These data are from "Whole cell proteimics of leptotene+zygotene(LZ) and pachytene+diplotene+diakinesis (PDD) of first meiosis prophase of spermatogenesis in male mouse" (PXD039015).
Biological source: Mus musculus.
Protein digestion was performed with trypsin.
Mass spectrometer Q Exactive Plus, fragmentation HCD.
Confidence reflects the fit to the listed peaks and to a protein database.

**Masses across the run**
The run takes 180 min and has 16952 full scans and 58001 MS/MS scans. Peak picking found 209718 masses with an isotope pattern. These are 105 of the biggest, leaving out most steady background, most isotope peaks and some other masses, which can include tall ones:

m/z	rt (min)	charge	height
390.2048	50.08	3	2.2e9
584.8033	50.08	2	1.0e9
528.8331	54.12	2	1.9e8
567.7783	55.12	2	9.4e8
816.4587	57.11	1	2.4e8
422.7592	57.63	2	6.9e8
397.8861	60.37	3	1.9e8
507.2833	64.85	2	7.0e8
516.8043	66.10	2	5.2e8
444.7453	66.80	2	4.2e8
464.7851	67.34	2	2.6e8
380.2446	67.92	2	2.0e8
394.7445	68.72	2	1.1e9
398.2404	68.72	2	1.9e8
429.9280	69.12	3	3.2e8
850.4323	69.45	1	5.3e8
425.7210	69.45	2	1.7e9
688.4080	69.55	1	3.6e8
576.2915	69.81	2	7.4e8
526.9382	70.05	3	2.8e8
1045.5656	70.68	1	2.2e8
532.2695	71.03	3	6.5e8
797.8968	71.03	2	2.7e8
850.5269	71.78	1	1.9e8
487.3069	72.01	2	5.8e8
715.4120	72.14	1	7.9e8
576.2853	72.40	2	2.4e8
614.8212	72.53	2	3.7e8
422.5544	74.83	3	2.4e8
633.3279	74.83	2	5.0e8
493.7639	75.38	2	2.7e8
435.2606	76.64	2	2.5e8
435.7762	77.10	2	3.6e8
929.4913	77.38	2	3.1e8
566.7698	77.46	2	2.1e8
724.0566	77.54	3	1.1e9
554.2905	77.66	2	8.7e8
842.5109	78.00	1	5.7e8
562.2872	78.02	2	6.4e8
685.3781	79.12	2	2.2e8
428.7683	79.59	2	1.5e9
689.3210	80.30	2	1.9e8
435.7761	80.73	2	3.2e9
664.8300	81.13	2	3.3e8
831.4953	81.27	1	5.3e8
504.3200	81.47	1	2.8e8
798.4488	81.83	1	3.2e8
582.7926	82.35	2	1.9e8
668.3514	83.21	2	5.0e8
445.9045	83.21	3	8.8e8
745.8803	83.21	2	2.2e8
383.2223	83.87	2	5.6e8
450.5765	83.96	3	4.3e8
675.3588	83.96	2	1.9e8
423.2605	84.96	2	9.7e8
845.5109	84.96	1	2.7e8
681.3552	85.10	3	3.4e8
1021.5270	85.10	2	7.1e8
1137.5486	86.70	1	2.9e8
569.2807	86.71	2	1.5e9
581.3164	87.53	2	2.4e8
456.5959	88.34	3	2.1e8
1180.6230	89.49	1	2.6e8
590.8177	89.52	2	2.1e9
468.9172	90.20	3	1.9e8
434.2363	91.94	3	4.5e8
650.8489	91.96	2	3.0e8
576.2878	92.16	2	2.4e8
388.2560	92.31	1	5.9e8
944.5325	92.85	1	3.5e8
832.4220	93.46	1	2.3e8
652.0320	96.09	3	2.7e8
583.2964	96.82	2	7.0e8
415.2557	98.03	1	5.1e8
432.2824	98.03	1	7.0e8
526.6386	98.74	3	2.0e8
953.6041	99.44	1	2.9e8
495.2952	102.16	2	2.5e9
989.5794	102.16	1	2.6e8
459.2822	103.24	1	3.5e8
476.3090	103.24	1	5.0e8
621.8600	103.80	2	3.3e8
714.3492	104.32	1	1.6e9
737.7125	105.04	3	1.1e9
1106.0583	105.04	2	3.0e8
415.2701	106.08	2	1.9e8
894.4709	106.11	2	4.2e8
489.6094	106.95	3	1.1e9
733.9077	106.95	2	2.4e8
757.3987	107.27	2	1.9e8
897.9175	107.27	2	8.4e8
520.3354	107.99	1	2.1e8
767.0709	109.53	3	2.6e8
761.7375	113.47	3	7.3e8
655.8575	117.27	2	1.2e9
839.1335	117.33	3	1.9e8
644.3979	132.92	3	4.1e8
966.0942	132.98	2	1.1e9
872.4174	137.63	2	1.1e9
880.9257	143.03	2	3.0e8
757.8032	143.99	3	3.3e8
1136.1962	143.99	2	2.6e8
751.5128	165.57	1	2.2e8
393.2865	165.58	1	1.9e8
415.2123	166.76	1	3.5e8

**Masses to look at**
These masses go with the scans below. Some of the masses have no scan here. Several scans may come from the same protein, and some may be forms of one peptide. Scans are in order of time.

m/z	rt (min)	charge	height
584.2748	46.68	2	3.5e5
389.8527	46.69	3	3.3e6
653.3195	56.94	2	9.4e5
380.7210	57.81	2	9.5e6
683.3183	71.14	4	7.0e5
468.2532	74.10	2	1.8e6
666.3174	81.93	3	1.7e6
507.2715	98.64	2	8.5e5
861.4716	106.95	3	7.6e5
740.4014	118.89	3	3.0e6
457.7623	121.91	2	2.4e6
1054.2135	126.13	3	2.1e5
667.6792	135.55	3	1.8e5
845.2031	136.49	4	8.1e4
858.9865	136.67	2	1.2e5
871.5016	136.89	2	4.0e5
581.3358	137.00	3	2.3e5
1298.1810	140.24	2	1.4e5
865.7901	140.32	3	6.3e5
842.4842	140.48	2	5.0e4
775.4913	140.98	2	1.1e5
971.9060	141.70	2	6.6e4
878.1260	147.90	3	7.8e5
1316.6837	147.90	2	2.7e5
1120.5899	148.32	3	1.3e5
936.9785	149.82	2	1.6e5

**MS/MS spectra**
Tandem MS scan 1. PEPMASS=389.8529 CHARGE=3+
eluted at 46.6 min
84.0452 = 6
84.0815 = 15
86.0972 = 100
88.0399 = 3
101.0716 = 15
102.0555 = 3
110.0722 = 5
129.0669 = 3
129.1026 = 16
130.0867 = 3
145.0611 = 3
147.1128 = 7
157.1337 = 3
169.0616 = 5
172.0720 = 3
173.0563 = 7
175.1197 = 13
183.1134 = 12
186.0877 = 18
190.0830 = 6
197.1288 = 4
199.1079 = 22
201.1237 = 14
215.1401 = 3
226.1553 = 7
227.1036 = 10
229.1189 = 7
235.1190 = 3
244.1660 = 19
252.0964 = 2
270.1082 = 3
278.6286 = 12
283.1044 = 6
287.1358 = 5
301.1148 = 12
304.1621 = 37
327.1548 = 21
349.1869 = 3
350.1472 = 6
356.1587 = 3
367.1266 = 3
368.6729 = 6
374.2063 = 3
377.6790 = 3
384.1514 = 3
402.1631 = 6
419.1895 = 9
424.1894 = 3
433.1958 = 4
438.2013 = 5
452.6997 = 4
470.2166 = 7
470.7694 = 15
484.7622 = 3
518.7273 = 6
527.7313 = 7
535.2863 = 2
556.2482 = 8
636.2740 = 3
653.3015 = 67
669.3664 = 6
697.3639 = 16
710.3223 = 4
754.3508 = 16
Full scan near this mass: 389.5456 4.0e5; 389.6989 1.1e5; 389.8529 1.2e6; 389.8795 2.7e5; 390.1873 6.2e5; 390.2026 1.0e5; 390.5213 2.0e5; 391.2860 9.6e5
Annotated peaks:
- 84.0452: imm. E-H2O
- 86.0972: imm. L/I
- 88.0399: imm. D
- 101.0716: imm. Q
- 102.0555: imm. E
- 110.0722: imm. H
- 145.0611: int. DG-CO
- 173.0563: int. DG
- 175.1197: y1
- 186.0877: int. GQ
- 199.1079: int. TP
- 201.1237: a2
- 229.1189: b2
- 235.1190: int. PH
- 278.6286: y4++
- 287.1358: y2-NH3
- 301.1148: int. DGQ
- 304.1621: y2
- 327.1548: y5++
- 350.1472: int. PHD
- 368.6729: y6-H2O++
- 377.6790: y6++
- 402.1631: y3-NH3
- 419.1895: y3
- 433.1958: y7-NH3++
- 470.2166: y8++
- 518.7273: y9-H2O++
- 527.7313: y9++
- 556.2482: y4
- 636.2740: y5-NH3
- 653.3015: y5
- 754.3508: y6
Call: LDGQTPHDER
Estimated probability: 99%
Protein: SWI/SNF-related matrix-associated actin-dependent regulator of chromatin subfamily A member 5 (Smarca5, Q91ZW3)

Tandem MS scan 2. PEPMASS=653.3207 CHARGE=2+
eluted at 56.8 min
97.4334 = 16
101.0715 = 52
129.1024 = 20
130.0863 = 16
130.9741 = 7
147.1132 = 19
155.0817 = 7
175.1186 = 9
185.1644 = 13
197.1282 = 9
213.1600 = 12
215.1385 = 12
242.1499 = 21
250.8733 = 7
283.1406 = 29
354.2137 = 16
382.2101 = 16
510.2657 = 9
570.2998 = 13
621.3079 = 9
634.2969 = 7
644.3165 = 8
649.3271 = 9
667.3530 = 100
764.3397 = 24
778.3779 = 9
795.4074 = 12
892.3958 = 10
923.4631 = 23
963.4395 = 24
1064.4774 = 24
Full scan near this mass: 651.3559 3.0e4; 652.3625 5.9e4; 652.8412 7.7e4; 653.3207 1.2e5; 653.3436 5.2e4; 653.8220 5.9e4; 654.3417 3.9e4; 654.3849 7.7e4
Annotated peaks:
- 101.0715: a2
- 129.1024: y1-H2O
- 130.0863: y1-NH3
- 147.1132: y1
- 242.1499: b3
- 644.3165: prec-H2O++
- 649.3271: y6
- 764.3397: y7
- 892.3958: y8
- 963.4395: y9
- 1064.4774: y10
Call: GALTAQDESSQAK
Estimated probability: 99%
Protein: A-kinase anchor protein 8-like (Akap8l, Q9R0L7)
Likely also present: GPQVQQPPPSNR, 2+, precursor 652.84. Ions: b2 155.0817, y1 175.1186, b3 283.1406, b4 382.2101, b5 510.2657, y5 570.2998, y6 667.3530, y7 795.4074, y8 923.4631

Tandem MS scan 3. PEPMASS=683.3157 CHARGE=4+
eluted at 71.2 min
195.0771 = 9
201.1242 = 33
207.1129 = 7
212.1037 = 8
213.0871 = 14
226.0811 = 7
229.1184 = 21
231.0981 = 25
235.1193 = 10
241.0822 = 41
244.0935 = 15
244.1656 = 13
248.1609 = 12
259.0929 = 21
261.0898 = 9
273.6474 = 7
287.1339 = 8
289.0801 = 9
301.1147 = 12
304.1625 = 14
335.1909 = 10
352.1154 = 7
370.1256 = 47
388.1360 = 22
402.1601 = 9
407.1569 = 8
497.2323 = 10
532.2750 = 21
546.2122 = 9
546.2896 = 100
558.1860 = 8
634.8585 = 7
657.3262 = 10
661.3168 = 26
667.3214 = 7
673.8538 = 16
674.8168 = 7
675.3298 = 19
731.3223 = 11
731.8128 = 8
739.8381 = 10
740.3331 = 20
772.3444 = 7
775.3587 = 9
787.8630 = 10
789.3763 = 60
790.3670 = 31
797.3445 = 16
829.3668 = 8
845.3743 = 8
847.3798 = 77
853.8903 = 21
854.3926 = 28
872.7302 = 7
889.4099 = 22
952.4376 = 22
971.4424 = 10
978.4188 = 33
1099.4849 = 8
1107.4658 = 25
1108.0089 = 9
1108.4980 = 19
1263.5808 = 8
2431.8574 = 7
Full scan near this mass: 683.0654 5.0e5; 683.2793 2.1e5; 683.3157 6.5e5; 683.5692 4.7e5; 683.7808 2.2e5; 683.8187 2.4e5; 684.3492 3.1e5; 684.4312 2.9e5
Annotated peaks:
- 201.1242: a2
- 229.1184: b2
- 248.1609: y2
- 273.6474: y5++
- 287.1339: int. GQT
- 301.1147: int. DGQ
- 335.1909: y3
- 402.1601: int. DGQT
- 407.1569: int. YNE
- 497.2323: b5-H2O
- 546.2896: y5
- 657.3262: y6-H2O
- 675.3298: y6
- 731.3223: b13-H2O++
- 731.8128: b13-NH3++
- 740.3331: b13++
- 772.3444: y7-NH3
- 787.8630: b14-H2O++
- 789.3763: y7
- 845.3743: b15-NH3++
- 853.8903: b15++
- 854.3926: b15++ 13C
- 872.7302: y23+++
- 889.4099: b16++
- 952.4376: y8
- 1099.4849: y19-NH3++
- 1108.0089: y19++
Call: LDGQTPHDERQDSINAYNEPNSTK via the M+1 peak
Estimated probability: 85%
Protein: SWI/SNF-related matrix-associated actin-dependent regulator of chromatin subfamily A member 5 (Smarca5, Q91ZW3)

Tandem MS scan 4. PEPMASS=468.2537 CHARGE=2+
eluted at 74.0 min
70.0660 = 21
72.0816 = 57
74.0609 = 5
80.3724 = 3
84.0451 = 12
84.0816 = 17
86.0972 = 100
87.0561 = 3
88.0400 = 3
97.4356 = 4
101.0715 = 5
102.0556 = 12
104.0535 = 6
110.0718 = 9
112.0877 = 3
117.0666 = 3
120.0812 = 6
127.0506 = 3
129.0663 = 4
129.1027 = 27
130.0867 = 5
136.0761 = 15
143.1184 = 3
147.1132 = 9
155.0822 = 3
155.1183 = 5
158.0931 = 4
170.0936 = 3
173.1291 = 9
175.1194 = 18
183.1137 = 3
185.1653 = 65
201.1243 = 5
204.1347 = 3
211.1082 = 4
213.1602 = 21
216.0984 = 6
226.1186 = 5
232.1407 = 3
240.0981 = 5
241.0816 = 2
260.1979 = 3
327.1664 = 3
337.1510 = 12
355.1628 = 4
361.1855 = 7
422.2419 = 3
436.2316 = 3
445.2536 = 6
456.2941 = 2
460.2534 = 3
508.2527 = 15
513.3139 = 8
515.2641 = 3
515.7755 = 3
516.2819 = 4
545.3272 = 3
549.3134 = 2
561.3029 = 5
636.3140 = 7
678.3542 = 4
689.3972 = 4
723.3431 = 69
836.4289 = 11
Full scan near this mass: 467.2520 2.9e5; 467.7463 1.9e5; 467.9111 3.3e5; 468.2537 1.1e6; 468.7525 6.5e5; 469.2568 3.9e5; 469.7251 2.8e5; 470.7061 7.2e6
Annotated peaks:
- 72.0816: imm. V
- 84.0451: imm. E-H2O
- 86.0972: imm. L/I
- 101.0715: imm. Q
- 102.0556: imm. E
- 112.0877: imm. R-NH3
- 120.0812: imm. F
- 158.0931: y1-NH3
- 173.1291: int. LS-CO
- 175.1194: y1
- 183.1137: int. LS-H2O
- 185.1653: a2
- 201.1243: int. LS
- 213.1602: b2
- 216.0984: int. SQ
- 361.1855: y3
- 508.2527: y4
- 636.3140: y5
- 723.3431: y6
- 836.4289: y7
Call: VLSQFGER
Estimated probability: 99%
Protein: Nischarin (Nisch, Q80TM9)

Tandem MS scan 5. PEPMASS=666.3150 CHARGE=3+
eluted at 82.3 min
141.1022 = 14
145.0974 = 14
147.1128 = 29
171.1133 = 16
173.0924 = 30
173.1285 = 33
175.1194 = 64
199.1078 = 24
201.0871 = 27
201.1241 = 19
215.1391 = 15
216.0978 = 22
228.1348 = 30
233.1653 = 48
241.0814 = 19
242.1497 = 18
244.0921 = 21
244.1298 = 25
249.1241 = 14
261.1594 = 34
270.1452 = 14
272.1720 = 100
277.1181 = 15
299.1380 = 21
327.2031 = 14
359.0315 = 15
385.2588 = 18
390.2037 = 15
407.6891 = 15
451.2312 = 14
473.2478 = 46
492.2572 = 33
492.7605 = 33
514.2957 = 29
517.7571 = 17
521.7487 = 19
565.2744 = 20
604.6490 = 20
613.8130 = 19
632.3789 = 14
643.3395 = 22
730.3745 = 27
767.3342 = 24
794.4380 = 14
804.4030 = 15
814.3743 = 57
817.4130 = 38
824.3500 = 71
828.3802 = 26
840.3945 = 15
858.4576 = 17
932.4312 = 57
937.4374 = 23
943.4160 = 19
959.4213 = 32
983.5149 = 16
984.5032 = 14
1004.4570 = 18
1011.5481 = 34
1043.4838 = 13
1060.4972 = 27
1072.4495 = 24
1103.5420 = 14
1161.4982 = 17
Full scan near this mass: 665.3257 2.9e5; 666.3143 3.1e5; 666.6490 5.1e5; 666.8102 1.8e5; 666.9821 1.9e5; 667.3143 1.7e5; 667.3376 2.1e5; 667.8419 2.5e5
Annotated peaks:
- 175.1194: y1
- 272.1720: y2
- 385.2588: y3
- 451.2312: b4
- 514.2957: y4
- 521.7487: y9-H2O++
- 565.2744: b5
- 643.3395: y5
- 730.3745: y6
- 767.3342: b7
- 817.4130: y7
- 824.3500: b8
- 932.4312: y8
- 937.4374: b9
- 1043.4838: y9-NH3
- 1060.4972: y9
Call: HEIANSDGLQDSSEELPR
Estimated probability: 99%
Protein: Nibrin (Nbn, Q9R207)
Likely also present: LFEEPEDPSNR, 2+, precursor 666.81. Ions: b2 261.1594, b3 390.2037, y4 473.2478, y7 814.3743, y8 943.4160, y9 1072.4495

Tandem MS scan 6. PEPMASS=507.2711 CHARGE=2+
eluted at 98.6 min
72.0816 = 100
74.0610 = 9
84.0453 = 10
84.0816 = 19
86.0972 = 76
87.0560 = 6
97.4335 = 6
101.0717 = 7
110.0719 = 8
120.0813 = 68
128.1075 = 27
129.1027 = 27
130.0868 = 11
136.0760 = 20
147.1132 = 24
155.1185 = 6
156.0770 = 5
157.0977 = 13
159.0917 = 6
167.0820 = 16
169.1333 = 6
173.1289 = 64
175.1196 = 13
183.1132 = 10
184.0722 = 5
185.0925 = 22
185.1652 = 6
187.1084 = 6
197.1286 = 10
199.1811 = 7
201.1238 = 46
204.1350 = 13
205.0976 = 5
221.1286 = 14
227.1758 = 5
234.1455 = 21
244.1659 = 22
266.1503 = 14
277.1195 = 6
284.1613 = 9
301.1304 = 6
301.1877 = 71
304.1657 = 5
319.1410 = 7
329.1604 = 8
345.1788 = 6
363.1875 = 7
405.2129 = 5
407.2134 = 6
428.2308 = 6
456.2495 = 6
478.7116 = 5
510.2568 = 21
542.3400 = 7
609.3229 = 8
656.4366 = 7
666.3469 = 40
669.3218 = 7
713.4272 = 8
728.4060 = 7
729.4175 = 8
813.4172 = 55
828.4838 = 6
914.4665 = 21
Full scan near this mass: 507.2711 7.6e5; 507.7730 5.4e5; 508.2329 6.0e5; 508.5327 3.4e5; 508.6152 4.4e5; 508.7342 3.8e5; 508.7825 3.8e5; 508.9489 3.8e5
Annotated peaks:
- 72.0816: imm. V
- 74.0610: imm. T
- 84.0453: imm. E-H2O
- 84.0816: imm. K-NH3
- 120.0813: imm. F
- 129.1027: y1-H2O
- 130.0868: y1-NH3
- 147.1132: y1
- 157.0977: int. GV
- 173.1289: a2
- 183.1132: b2-H2O
- 201.1238: b2
- 205.0976: int. FG
- 234.1455: y2
- 277.1195: int. FE
- 304.1657: int. FGV
- 345.1788: y3-H2O
- 363.1875: y3
- 405.2129: b4
- 407.2134: y7++
- 510.2568: y4
- 609.3229: y5
- 666.3469: y6
- 813.4172: y7
- 914.4665: y8
Call: VTFGVFESK
Estimated probability: 99%
Protein: Nibrin (Nbn, Q9R207)

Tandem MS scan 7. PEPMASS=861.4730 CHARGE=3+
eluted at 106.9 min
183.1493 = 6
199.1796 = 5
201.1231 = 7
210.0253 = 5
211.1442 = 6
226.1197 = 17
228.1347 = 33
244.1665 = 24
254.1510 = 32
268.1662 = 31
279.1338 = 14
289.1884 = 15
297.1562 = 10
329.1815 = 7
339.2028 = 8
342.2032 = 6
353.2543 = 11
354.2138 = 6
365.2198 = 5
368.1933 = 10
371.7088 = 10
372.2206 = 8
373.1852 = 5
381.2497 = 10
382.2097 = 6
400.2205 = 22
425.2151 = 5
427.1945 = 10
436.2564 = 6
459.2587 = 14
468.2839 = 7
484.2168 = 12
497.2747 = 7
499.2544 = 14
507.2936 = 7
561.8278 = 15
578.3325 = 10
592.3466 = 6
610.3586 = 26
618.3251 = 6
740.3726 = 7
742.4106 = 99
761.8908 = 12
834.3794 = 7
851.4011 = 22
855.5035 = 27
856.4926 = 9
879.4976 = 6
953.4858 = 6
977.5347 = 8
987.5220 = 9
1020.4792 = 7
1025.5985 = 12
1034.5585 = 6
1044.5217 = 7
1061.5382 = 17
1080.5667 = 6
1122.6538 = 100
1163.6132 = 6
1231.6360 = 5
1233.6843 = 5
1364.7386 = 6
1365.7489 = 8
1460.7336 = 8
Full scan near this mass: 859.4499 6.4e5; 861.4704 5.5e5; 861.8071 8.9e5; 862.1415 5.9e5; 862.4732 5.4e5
Annotated peaks:
- 183.1493: int. PL-CO
- 201.1231: int. TV
- 211.1442: int. PL
- 226.1197: int. QP
- 228.1347: int. VQ
- 244.1665: y2
- 254.1510: b3-H2O
- 268.1662: int. PGL
- 297.1562: int. PQA
- 329.1815: int. TVQ
- 339.2028: int. QPL
- 354.2138: y3-H2O
- 368.1933: int. PQAA
- 371.7088: y7++
- 372.2206: y3
- 381.2497: int. PGLL
- 382.2097: b4-H2O
- 400.2205: b4
- 425.2151: int. PQAAG
- 427.1945: int. PSNQ
- 436.2564: int. QPLP
- 459.2587: y4
- 497.2747: b5
- 499.2544: int. PSVSQ
- 507.2936: int. PLPQA
- 561.8278: y11++
- 578.3325: int. PLPQAA
- 592.3466: b6-H2O
- 610.3586: b6
- 742.4106: y7
- 855.5035: y8
- 977.5347: b10
- 1025.5985: y10
- 1034.5585: b11
- 1122.6538: y11
- 1233.6843: y12-NH3
- 1364.7386: y13
- 1365.7489: y13 13C
- 1460.7336: b15
Call: ATVQPLPQAAGPSNQPGLLPSVSQPK
Estimated probability: 99%
Protein: AP2-associated protein kinase 1 (Aak1, Q3UHJ0)

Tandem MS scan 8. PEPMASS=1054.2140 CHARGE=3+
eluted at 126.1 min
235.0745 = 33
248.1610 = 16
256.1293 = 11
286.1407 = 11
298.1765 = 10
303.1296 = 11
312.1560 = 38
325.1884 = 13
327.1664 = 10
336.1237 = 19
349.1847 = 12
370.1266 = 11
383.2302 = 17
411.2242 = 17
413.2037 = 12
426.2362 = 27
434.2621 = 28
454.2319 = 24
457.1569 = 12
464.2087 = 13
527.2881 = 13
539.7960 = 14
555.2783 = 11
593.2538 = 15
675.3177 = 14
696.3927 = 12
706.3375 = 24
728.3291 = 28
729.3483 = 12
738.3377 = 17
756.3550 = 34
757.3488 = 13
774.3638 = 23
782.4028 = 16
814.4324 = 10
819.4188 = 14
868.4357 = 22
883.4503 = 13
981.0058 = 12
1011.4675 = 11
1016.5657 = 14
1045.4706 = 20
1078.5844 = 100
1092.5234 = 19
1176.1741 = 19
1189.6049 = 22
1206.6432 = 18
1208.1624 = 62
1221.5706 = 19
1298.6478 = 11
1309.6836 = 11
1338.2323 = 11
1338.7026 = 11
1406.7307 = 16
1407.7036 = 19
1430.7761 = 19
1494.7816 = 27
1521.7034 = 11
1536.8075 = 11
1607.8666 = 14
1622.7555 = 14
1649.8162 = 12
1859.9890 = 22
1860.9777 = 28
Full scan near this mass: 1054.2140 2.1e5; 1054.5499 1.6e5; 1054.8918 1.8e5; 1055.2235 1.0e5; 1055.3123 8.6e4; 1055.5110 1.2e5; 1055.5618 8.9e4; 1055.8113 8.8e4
Annotated peaks:
- 248.1610: y2
- 256.1293: int. PSA
- 286.1407: int. PTS
- 298.1765: int. VTP
- 303.1296: b3
- 325.1884: int. PLN
- 327.1664: int. PSAA
- 426.2362: int. TPLN
- 434.2621: y4
- 454.2319: int. PLNE
- 539.7960: y10++
- 696.3927: y6
- 756.3550: b8-H2O
- 757.3488: b8-NH3
- 774.3638: b8
- 868.4357: y8
- 981.0058: y18++
- 1011.4675: b11-H2O
- 1078.5844: y10
- 1189.6049: y11-NH3
- 1206.6432: y11
- 1406.7307: y13
- 1536.8075: y30++
- 1649.8162: y15
- 1859.9890: y17
- 1860.9777: y17 13C
Call: SNTPTSSVPSAAVTPLNESLQPLGDYVSVTK via the M+1 peak
Estimated probability: 90%
Protein: C-Jun-amino-terminal kinase-interacting protein 3 (Mapk8ip3, Q9ESN9)

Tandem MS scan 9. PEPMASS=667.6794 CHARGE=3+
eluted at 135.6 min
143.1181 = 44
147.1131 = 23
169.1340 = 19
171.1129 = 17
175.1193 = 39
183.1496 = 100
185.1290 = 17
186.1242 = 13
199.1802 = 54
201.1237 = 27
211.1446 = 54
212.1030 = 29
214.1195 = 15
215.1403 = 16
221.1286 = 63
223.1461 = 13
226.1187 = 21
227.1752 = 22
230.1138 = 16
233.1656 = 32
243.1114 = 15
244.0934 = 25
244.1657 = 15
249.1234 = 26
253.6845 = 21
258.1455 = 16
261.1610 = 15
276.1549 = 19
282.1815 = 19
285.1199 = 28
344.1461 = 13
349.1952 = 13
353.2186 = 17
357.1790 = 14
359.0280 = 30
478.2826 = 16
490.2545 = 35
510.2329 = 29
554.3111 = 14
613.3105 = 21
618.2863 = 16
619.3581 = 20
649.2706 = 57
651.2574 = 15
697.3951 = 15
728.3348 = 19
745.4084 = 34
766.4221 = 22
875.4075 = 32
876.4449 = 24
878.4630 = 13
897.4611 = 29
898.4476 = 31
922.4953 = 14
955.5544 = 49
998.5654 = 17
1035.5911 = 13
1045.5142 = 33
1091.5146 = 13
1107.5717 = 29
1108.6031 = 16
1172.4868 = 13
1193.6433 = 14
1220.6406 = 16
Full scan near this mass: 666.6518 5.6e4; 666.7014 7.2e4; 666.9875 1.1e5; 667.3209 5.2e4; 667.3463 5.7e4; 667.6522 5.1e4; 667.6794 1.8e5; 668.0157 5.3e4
Annotated peaks:
- 175.1193: y1
- 201.1237: b2
- 613.3105: y4
- 728.3348: y5
- 875.4075: y6
- 1045.5142: y8
- 1108.6031: b11-H2O
Call: LSDLQSVNVGLFDQYFR
Estimated probability: 90%
Protein: Nischarin (Nisch, Q80TM9)

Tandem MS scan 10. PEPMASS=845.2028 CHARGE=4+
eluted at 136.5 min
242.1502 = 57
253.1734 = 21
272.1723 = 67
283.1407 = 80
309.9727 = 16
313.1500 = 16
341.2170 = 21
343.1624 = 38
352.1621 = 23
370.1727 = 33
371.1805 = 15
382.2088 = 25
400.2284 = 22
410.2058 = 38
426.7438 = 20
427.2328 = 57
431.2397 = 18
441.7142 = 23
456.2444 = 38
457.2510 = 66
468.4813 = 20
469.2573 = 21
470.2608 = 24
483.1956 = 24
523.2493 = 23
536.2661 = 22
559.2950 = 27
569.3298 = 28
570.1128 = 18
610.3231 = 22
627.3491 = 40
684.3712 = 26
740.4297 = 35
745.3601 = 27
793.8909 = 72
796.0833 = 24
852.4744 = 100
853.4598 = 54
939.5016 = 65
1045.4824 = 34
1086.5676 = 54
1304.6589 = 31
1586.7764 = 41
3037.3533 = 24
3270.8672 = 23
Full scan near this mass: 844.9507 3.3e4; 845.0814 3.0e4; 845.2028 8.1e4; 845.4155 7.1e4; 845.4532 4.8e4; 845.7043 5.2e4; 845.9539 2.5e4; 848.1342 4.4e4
Annotated peaks:
- 242.1502: int. LQ
- 272.1723: y2
- 283.1407: int. PGQ
- 313.1500: int. QSP
- 341.2170: int. LVGA
- 370.1727: int. PGQS
- 382.2088: int. VPGQ
- 400.2284: y3
- 410.2058: b4-NH3
- 426.7438: y8++
- 427.2328: b4
- 457.2510: y4
- 470.2608: y9++
- 610.3231: b6-NH3
- 627.3491: b6
- 684.3712: y6
- 740.4297: b7
- 745.3601: y14++
- 793.8909: y15++
- 852.4744: y8
- 939.5016: y9
- 1086.5676: y10
- 1304.6589: y12
- 1586.7764: y15
Call: QANISLLQSPLVGATTPVPGQSMFSPANIGQPR via the M+1 peak
Estimated probability: 90%
Protein: Nucleoporin NUP35 (Nup35, Q8R4R6)

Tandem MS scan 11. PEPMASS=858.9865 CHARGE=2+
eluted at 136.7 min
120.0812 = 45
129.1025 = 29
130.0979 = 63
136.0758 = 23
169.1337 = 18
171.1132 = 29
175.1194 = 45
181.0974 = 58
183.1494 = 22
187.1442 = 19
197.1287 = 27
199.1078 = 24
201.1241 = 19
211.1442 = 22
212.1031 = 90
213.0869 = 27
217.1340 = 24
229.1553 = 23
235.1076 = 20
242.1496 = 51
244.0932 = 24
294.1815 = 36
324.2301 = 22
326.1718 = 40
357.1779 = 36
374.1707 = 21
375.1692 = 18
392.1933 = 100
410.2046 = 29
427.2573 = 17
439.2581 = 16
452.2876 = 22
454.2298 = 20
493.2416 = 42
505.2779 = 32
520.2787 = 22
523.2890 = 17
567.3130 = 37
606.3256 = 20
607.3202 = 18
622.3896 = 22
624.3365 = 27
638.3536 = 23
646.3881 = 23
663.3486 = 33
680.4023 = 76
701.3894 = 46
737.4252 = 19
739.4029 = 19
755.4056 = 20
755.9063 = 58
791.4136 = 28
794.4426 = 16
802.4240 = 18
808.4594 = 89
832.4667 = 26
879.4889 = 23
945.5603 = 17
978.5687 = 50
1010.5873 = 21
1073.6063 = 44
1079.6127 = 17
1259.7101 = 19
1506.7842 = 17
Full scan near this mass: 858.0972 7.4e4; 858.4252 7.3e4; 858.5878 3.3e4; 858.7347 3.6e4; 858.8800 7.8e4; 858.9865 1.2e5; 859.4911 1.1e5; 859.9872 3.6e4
Annotated peaks:
- 211.1442: y2-H2O
- 229.1553: y2
- 242.1496: b2
- 324.2301: int. PLL
- 326.1718: int. DPL
- 357.1779: b3
- 410.2046: int. TPNP
- 427.2573: y4
- 439.2581: int. DPLL
- 452.2876: int. PLLQ
- 454.2298: b4
- 523.2890: y5-H2O
- 567.3130: b5
- 622.3896: int. PLLQAV
- 638.3536: y6
- 680.4023: b6
- 739.4029: y7
- 808.4594: b7
- 879.4889: b8
- 978.5687: b9
- 1079.6127: b10
Call: IQDPLLQAVTPNPTLP
Estimated probability: 99%
Protein: tRNA (guanine-N(7)-)-methyltransferase (Mettl1, Q9Z120)

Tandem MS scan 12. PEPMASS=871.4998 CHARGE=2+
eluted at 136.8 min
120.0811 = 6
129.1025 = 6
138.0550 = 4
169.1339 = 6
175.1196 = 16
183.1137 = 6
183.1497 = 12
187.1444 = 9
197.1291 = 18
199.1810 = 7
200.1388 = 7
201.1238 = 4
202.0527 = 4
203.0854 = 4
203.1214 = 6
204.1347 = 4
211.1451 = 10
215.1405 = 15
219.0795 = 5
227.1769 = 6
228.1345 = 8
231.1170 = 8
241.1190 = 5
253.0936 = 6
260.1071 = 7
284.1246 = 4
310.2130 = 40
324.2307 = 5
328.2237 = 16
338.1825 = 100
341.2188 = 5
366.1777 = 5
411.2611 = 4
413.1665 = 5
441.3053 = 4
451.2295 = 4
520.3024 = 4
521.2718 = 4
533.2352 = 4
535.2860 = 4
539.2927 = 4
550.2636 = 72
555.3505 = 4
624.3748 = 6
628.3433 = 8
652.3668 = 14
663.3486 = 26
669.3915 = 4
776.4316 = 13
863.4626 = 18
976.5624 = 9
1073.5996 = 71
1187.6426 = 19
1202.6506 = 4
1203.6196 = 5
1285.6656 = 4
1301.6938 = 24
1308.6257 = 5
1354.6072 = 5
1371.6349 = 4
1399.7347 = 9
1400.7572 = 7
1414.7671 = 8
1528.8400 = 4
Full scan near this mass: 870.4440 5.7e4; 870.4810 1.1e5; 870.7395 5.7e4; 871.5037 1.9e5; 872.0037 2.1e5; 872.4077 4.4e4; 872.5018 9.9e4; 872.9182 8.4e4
Annotated peaks:
- 175.1196: y1
- 183.1137: int. LS-H2O
- 183.1497: int. PL-CO
- 187.1444: a2
- 197.1291: b2-H2O
- 199.1810: int. LL-CO
- 200.1388: int. LN-CO
- 201.1238: int. LS
- 211.1451: int. PL
- 215.1405: b2
- 227.1769: int. LL
- 228.1345: int. LN
- 310.2130: b3-H2O
- 324.2307: int. IIP
- 328.2237: b3
- 338.1825: y2
- 341.2188: int. LLN
- 411.2611: int. PLSI
- 441.3053: b4
- 533.2352: y4-NH3
- 550.2636: y4
- 555.3505: b5
- 652.3668: b6-NH3
- 663.3486: y5
- 669.3915: b6
- 776.4316: y6
- 863.4626: y7
- 1073.5996: y9
- 1187.6426: y10
- 1301.6938: y11
- 1414.7671: y12
Call: LTLLNNPLSIIPDYR
Estimated probability: 99%
Protein: Nischarin (Nisch, Q80TM9)

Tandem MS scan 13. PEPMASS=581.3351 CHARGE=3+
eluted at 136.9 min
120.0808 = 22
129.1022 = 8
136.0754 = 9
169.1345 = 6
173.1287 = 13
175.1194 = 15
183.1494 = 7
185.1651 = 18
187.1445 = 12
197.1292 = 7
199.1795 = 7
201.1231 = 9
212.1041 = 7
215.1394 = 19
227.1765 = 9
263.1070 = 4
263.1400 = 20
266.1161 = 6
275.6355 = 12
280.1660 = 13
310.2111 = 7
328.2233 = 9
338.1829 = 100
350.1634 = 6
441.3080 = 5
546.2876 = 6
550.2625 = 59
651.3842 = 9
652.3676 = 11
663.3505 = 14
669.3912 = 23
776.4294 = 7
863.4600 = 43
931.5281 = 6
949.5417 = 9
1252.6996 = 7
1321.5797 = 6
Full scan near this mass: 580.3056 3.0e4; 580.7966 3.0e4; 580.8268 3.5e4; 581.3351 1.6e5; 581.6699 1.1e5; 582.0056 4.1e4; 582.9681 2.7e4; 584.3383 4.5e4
The same neutral mass as scan 12, in a different charge state and at about the same time. Recurring here: that scan's b4, b6, y1, y2, y4, y5, y6 and y7.
Annotated peaks:
- 136.0754: imm. Y
- 173.1287: int. LS-CO
- 175.1194: y1
- 187.1445: a2
- 197.1292: b2-H2O
- 199.1795: int. LL-CO
- 201.1231: int. LS
- 212.1041: int. NP
- 215.1394: b2
- 227.1765: int. LL
- 275.6355: y4++
- 310.2111: b3-H2O
- 328.2233: b3
- 338.1829: y2
- 441.3080: b4
- 550.2625: y4
- 651.3842: b6-H2O
- 652.3676: b6-NH3
- 663.3505: y5
- 669.3912: b6
- 776.4294: y6
- 863.4600: y7
- 949.5417: b9-NH3
Call: LTLLNNPLSIIPDYR
Estimated probability: 99%
Protein: Nischarin (Nisch, Q80TM9)

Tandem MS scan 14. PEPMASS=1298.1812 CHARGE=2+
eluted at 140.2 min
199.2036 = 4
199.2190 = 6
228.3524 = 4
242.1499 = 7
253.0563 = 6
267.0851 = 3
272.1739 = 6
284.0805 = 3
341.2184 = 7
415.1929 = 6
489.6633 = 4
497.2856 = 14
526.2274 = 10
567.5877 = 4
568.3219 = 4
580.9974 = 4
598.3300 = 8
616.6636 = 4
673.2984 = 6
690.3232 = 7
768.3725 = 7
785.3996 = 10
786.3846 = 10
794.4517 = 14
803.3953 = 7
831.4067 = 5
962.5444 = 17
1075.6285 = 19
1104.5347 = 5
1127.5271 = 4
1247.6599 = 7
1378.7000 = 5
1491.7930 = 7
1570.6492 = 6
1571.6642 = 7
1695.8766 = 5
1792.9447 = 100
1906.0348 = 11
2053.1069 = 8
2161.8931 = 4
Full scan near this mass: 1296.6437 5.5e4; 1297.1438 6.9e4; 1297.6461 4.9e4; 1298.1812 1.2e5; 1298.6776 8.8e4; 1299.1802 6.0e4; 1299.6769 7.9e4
Annotated peaks:
- 272.1739: y2
- 415.1929: b5
- 497.2856: y4
- 526.2274: b6-NH3
- 598.3300: y5
- 673.2984: b7-NH3
- 690.3232: b7
- 785.3996: b8-H2O
- 786.3846: b8-NH3
- 794.4517: y7
- 803.3953: b8
- 962.5444: y9
- 1075.6285: y10
- 1104.5347: b11
- 1247.6599: y12
- 1378.7000: y13
- 1491.7930: y14
- 1695.8766: y16
- 1792.9447: y17
- 1906.0348: y18
- 2053.1069: y19
Call: TGANAQFLPGFLMGDLPAPVTPQPR
Estimated probability: 99%
Protein: Nucleoporin NUP35 (Nup35, Q8R4R6)

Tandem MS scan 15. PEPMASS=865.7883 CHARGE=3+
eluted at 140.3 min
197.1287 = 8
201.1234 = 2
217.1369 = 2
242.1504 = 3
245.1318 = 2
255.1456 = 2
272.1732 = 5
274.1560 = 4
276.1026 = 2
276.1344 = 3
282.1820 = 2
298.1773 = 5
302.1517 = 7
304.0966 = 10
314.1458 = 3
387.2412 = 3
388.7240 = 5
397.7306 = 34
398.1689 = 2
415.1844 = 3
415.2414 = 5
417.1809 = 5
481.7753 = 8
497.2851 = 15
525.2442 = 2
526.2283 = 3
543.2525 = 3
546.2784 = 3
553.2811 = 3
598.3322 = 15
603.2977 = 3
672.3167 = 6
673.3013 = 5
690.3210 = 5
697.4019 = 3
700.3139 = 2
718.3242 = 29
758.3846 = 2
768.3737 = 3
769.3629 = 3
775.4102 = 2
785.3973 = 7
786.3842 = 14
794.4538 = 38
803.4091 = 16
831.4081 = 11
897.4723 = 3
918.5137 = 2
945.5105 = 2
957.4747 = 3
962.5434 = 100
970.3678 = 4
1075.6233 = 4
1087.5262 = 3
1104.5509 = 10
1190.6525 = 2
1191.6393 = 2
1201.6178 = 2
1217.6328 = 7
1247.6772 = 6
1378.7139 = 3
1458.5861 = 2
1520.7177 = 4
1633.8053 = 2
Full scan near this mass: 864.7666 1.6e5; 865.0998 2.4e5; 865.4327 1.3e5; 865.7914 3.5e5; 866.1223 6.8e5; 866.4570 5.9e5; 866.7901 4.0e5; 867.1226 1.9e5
The same neutral mass as scan 14, in a different charge state and at about the same time. Shared peaks include scan 14's y2, y4, y5, y7, y9, y10, y12 and y13.
Annotated peaks:
- 197.1287: int. PV
- 201.1234: int. VT
- 217.1369: int. LM-CO
- 245.1318: int. LM
- 255.1456: y2-NH3
- 272.1732: y2
- 276.1344: int. QF
- 282.1820: int. LPA
- 298.1773: int. PVT
- 302.1517: int. PGF
- 304.0966: int. MGD
- 314.1458: int. NAQ
- 388.7240: y7-H2O++
- 397.7306: y7++
- 398.1689: b5-NH3
- 417.1809: int. LMGD
- 481.7753: y9++
- 497.2851: y4
- 525.2442: b6-H2O
- 526.2283: b6-NH3
- 543.2525: b6
- 546.2784: int. PGFLM
- 598.3322: y5
- 603.2977: int. PGFLMG
- 672.3167: b7-H2O
- 673.3013: b7-NH3
- 690.3210: b7
- 697.4019: y6
- 775.4102: a8
- 785.3973: b8-H2O
- 786.3842: b8-NH3
- 794.4538: y7
- 803.4091: b8
- 945.5105: y9-NH3
- 957.4747: b10
- 962.5434: y9
- 1075.6233: y10
- 1087.5262: b11-NH3
- 1104.5509: b11
- 1190.6525: y11
- 1217.6328: b12
- 1247.6772: y12
- 1378.7139: y13
- 1520.7177: b15
- 1633.8053: b16
Call: TGANAQFLPGFLMGDLPAPVTPQPR
Estimated probability: 99%
Protein: Nucleoporin NUP35 (Nup35, Q8R4R6)

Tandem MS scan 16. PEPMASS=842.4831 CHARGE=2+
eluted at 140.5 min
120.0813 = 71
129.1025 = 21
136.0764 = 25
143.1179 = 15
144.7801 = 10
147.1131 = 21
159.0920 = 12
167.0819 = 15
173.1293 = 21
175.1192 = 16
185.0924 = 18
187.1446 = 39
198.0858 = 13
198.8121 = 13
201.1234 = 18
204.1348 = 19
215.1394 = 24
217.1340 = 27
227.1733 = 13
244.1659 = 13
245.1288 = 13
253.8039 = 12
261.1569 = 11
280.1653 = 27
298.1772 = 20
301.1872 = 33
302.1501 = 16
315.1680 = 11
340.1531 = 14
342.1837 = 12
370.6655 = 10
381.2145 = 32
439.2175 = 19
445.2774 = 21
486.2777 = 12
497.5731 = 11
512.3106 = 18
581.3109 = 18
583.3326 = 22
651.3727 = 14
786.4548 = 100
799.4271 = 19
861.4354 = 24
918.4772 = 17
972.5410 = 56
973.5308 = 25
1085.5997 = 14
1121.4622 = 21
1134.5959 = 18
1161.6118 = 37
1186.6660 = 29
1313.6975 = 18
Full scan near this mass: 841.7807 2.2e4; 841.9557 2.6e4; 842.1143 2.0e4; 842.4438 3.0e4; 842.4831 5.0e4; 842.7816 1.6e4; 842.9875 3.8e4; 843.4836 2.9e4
Annotated peaks:
- 129.1025: y1-H2O
- 147.1131: y1
- 159.0920: imm. W
- 173.1293: a2
- 201.1234: b2
- 204.1348: y2
- 280.1653: b3-H2O
- 298.1772: b3
- 315.1680: y3-NH3
- 342.1837: int. PML
- 445.2774: y4
- 486.2777: int. MLLQ
- 512.3106: int. PSLTL
- 786.4548: y7
- 972.5410: y8
- 1186.6660: y10
Call: LSPSLTLWPMLLQGK
Estimated probability: 99%
Protein: Putative ATP-dependent RNA helicase TDRD12 (Tdrd12, Q9CWU0)

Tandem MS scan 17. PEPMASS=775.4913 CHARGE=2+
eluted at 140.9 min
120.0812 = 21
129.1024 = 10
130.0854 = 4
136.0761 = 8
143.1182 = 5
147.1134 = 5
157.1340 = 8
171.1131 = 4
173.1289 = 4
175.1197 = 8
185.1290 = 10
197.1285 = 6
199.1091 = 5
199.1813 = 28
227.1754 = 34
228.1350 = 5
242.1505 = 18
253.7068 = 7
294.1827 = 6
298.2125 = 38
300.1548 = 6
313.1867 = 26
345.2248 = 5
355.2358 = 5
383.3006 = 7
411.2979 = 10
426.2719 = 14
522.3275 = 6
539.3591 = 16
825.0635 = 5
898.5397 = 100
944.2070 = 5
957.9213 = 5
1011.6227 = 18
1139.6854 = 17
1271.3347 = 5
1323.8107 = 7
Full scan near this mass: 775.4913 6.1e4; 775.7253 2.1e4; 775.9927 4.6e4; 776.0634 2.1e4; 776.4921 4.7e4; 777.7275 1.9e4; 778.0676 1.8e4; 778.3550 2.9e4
Annotated peaks:
- 143.1182: int. GI-CO
- 157.1340: int. IA-CO
- 171.1131: int. GI
- 175.1197: y1
- 185.1290: int. IA
- 199.1813: a2
- 227.1754: b2
- 242.1505: int. LQ
- 298.2125: b3
- 300.1548: int. EGI
- 313.1867: int. ALQ
- 345.2248: y3
- 355.2358: int. LQI
- 383.3006: a4
- 411.2979: b4
- 426.2719: int. IALQ
- 522.3275: b5-NH3
- 539.3591: b5
- 898.5397: y8
- 1011.6227: y9
- 1139.6854: y10
- 1323.8107: y12
Call: LIALQIPLLTEGIR
Estimated probability: 99%
Protein: Dedicator of cytokinesis protein 5 (Dock5, B2RY04)

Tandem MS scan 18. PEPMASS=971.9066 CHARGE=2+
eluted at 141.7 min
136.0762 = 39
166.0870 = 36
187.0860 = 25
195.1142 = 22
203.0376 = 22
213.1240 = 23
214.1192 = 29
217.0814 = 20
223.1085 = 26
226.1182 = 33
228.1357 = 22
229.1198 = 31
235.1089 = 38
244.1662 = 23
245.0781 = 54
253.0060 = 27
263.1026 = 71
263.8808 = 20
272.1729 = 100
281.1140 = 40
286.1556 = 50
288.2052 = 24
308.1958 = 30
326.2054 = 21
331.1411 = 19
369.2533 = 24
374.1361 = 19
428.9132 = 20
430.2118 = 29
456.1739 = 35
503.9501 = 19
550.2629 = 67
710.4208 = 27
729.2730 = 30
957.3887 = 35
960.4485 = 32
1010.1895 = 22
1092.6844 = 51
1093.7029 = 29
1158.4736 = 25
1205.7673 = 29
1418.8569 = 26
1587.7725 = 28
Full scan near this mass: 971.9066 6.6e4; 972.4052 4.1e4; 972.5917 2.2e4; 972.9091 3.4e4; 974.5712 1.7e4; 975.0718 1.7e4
Annotated peaks:
- 166.0870: y1
- 263.1026: y2-H2O
- 281.1140: y2
- 286.1556: b2
- 331.1411: int. WGS
- 430.2118: b4
- 456.1739: int. PGGED
- 957.3887: y8
- 1158.4736: b12
Call: VWGSPGGEDTGDLDEFDF
Estimated probability: 90%
Protein: Protein OS-9 (Os9, Q8K2C7)

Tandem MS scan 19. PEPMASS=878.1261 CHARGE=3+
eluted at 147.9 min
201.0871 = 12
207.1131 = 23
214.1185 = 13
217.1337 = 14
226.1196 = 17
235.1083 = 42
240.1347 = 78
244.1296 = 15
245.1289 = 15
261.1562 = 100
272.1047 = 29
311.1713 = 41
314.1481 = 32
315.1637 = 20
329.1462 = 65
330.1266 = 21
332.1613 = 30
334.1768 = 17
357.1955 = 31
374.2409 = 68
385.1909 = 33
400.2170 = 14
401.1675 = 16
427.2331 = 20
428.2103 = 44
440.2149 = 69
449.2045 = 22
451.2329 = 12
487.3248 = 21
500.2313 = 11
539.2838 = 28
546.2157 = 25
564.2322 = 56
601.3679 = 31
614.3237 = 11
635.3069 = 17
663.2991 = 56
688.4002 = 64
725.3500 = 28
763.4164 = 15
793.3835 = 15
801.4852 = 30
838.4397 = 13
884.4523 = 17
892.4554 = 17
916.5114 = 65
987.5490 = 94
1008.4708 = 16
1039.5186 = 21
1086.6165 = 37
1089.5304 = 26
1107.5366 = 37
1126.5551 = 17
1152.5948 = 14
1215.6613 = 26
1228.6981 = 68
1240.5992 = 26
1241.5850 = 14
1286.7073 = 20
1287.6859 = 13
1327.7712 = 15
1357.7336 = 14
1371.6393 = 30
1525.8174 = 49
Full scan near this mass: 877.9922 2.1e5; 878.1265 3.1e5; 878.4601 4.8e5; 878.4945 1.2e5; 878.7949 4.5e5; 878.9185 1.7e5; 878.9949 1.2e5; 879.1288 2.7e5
Annotated peaks:
- 201.0871: int. AE
- 207.1131: a2
- 214.1185: int. AAA
- 217.1337: int. PF-CO
- 235.1083: b2
- 240.1347: int. PAA
- 244.1296: y2-NH3
- 245.1289: int. PF
- 261.1562: y2
- 311.1713: int. PAAA
- 314.1481: int. PFS-H2O
- 332.1613: int. PFS
- 334.1768: b3
- 374.2409: y3
- 401.1675: int. AVDD
- 440.2149: int. PAAAE
- 449.2045: b4
- 487.3248: y4
- 539.2838: int. PAAAEV
- 546.2157: b5-H2O
- 564.2322: b5
- 601.3679: y5
- 635.3069: a6
- 663.2991: b6
- 688.4002: y6
- 763.4164: y15++
- 801.4852: y7
- 916.5114: y8
- 987.5490: y9
- 1086.6165: y10
- 1089.5304: b10-H2O
- 1107.5366: b10
- 1215.6613: y11
- 1286.7073: y12
- 1357.7336: y13
- 1525.8174: y15
Call: YAVDDVPFSIPAAAEVADLSNIINK
Estimated probability: 99%
Protein: Ribosome biogenesis protein WDR12 (Wdr12, Q9JJA4)

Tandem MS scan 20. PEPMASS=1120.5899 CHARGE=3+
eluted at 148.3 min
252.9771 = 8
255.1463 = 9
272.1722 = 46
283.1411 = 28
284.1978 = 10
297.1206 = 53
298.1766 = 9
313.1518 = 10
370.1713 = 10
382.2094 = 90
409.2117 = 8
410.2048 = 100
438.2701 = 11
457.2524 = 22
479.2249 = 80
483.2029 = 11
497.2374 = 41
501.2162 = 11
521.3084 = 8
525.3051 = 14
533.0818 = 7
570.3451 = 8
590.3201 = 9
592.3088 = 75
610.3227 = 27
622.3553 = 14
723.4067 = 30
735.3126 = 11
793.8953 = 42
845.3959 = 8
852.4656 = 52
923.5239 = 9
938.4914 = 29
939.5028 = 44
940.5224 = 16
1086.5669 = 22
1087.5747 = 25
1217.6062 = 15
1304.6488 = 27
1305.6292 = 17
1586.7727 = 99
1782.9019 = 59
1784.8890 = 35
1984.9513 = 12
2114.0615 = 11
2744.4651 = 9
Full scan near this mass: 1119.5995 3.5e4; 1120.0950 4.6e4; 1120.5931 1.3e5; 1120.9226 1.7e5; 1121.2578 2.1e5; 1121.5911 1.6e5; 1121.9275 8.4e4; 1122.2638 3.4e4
Annotated peaks:
- 255.1463: y2-NH3
- 272.1722: y2
- 283.1411: int. PGQ
- 297.1206: b3
- 298.1766: int. SPL
- 313.1518: int. QSP
- 370.1713: int. PGQS
- 382.2094: a4
- 410.2048: b4
- 438.2701: int. PLVGA
- 457.2524: y4
- 479.2249: b5-H2O
- 497.2374: b5
- 501.2162: int. PGQSM
- 570.3451: y5
- 592.3088: b6-H2O
- 610.3227: b6
- 723.4067: b7
- 793.8953: y15++
- 852.4656: y8
- 938.4914: b9
- 939.5028: y9
- 1086.5669: y10
- 1087.5747: y10 13C
- 1217.6062: y11
- 1304.6488: y12
- 1586.7727: y15
- 1782.9019: y17
Call: [Gln->pyro-Glu]-QANISLLQSPLVGATTPVPGQSMFSPANIGQPR
Estimated probability: 99%
Protein: Nucleoporin NUP35 (Nup35, Q8R4R6)

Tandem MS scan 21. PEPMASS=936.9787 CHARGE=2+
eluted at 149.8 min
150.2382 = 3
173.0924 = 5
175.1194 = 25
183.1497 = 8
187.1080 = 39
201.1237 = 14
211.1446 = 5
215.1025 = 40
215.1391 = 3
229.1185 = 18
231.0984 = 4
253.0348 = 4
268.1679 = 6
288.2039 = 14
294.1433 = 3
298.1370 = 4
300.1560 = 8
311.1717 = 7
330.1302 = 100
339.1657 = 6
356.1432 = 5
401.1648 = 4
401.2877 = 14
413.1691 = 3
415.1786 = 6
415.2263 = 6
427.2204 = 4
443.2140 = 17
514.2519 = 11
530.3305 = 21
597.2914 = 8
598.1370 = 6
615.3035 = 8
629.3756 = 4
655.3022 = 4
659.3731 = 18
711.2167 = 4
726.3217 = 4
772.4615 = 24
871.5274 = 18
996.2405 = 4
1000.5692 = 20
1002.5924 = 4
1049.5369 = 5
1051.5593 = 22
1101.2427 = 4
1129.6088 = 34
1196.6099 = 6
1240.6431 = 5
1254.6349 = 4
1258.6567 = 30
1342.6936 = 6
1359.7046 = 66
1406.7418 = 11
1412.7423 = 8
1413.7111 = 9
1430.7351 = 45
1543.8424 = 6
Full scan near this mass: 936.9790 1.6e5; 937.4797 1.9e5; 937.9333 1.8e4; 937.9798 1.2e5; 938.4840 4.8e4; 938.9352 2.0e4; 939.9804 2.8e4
Annotated peaks:
- 173.0924: int. AT
- 175.1194: y1
- 187.1080: a2
- 201.1237: int. DL-CO
- 215.1025: b2
- 229.1185: int. DL
- 231.0984: int. TE
- 288.2039: y2
- 300.1560: int. DLA
- 330.1302: b3
- 401.2877: y3
- 443.2140: b4
- 514.2519: b5
- 530.3305: y4
- 597.2914: b6-H2O
- 615.3035: b6
- 659.3731: y5
- 772.4615: y6
- 871.5274: y7
- 1000.5692: y8
- 1129.6088: y9
- 1240.6431: y10-H2O
- 1258.6567: y10
- 1359.7046: y11
- 1412.7423: y12-H2O
- 1413.7111: y12-NH3
- 1430.7351: y12
Call: DVDLATEEEVLEELLR
Estimated probability: 99%
Protein: Nibrin (Nbn, Q9R207)

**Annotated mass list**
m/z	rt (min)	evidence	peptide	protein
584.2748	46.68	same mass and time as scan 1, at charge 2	LDGQTPHDER	Smarca5
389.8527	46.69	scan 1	LDGQTPHDER	Smarca5
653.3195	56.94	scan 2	GALTAQDESSQAK	Akap8l
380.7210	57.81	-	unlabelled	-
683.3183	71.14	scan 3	LDGQTPHDERQDSINAYNEPNSTK via the M+1 peak	Smarca5
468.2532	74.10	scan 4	VLSQFGER	Nisch
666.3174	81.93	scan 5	HEIANSDGLQDSSEELPR	Nbn
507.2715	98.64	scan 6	VTFGVFESK	Nbn
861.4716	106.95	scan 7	ATVQPLPQAAGPSNQPGLLPSVSQPK	Aak1
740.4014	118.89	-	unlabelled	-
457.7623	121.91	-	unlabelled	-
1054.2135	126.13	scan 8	SNTPTSSVPSAAVTPLNESLQPLGDYVSVTK via the M+1 peak	Mapk8ip3
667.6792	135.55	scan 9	LSDLQSVNVGLFDQYFR	Nisch
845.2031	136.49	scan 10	QANISLLQSPLVGATTPVPGQSMFSPANIGQPR via the M+1 peak	Nup35
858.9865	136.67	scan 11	IQDPLLQAVTPNPTLP	Mettl1
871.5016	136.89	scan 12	LTLLNNPLSIIPDYR	Nisch
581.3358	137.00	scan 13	LTLLNNPLSIIPDYR	Nisch
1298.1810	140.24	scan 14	TGANAQFLPGFLMGDLPAPVTPQPR	Nup35
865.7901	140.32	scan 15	TGANAQFLPGFLMGDLPAPVTPQPR	Nup35
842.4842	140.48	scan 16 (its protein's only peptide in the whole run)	LSPSLTLWPMLLQGK	Tdrd12 (rests on one peptide)
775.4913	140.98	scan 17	LIALQIPLLTEGIR	Dock5
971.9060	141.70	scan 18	VWGSPGGEDTGDLDEFDF	Os9
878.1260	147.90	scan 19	YAVDDVPFSIPAAAEVADLSNIINK	Wdr12
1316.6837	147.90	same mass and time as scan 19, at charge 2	YAVDDVPFSIPAAAEVADLSNIINK	Wdr12
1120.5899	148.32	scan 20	[Gln->pyro-Glu]-QANISLLQSPLVGATTPVPGQSMFSPANIGQPR	Nup35
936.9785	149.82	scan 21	DVDLATEEEVLEELLR	Nbn

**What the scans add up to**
- Scans 1 and 3: 2 peptides of SWI/SNF-related matrix-associated actin-dependent regulator of chromatin subfamily A member 5 (Smarca5, Q91ZW3). These scans cover residues 528-551 of its 1051 residues.
- Scans 4, 9, 12 and 13: 3 peptides of Nischarin (Nisch, Q80TM9). These scans cover residues 409-423, 426-433 and 1318-1334 of its 1593 residues.
- Scans 5, 6 and 21: 3 peptides of Nibrin (Nbn, Q9R207). These scans cover residues 97-105, 551-566 and 633-650 of its 751 residues.
- Scans 10, 14, 15 and 20: 2 peptides of Nucleoporin NUP35 (Nup35, Q8R4R6). These scans cover residues 28-52 and 113-145 of its 325 residues.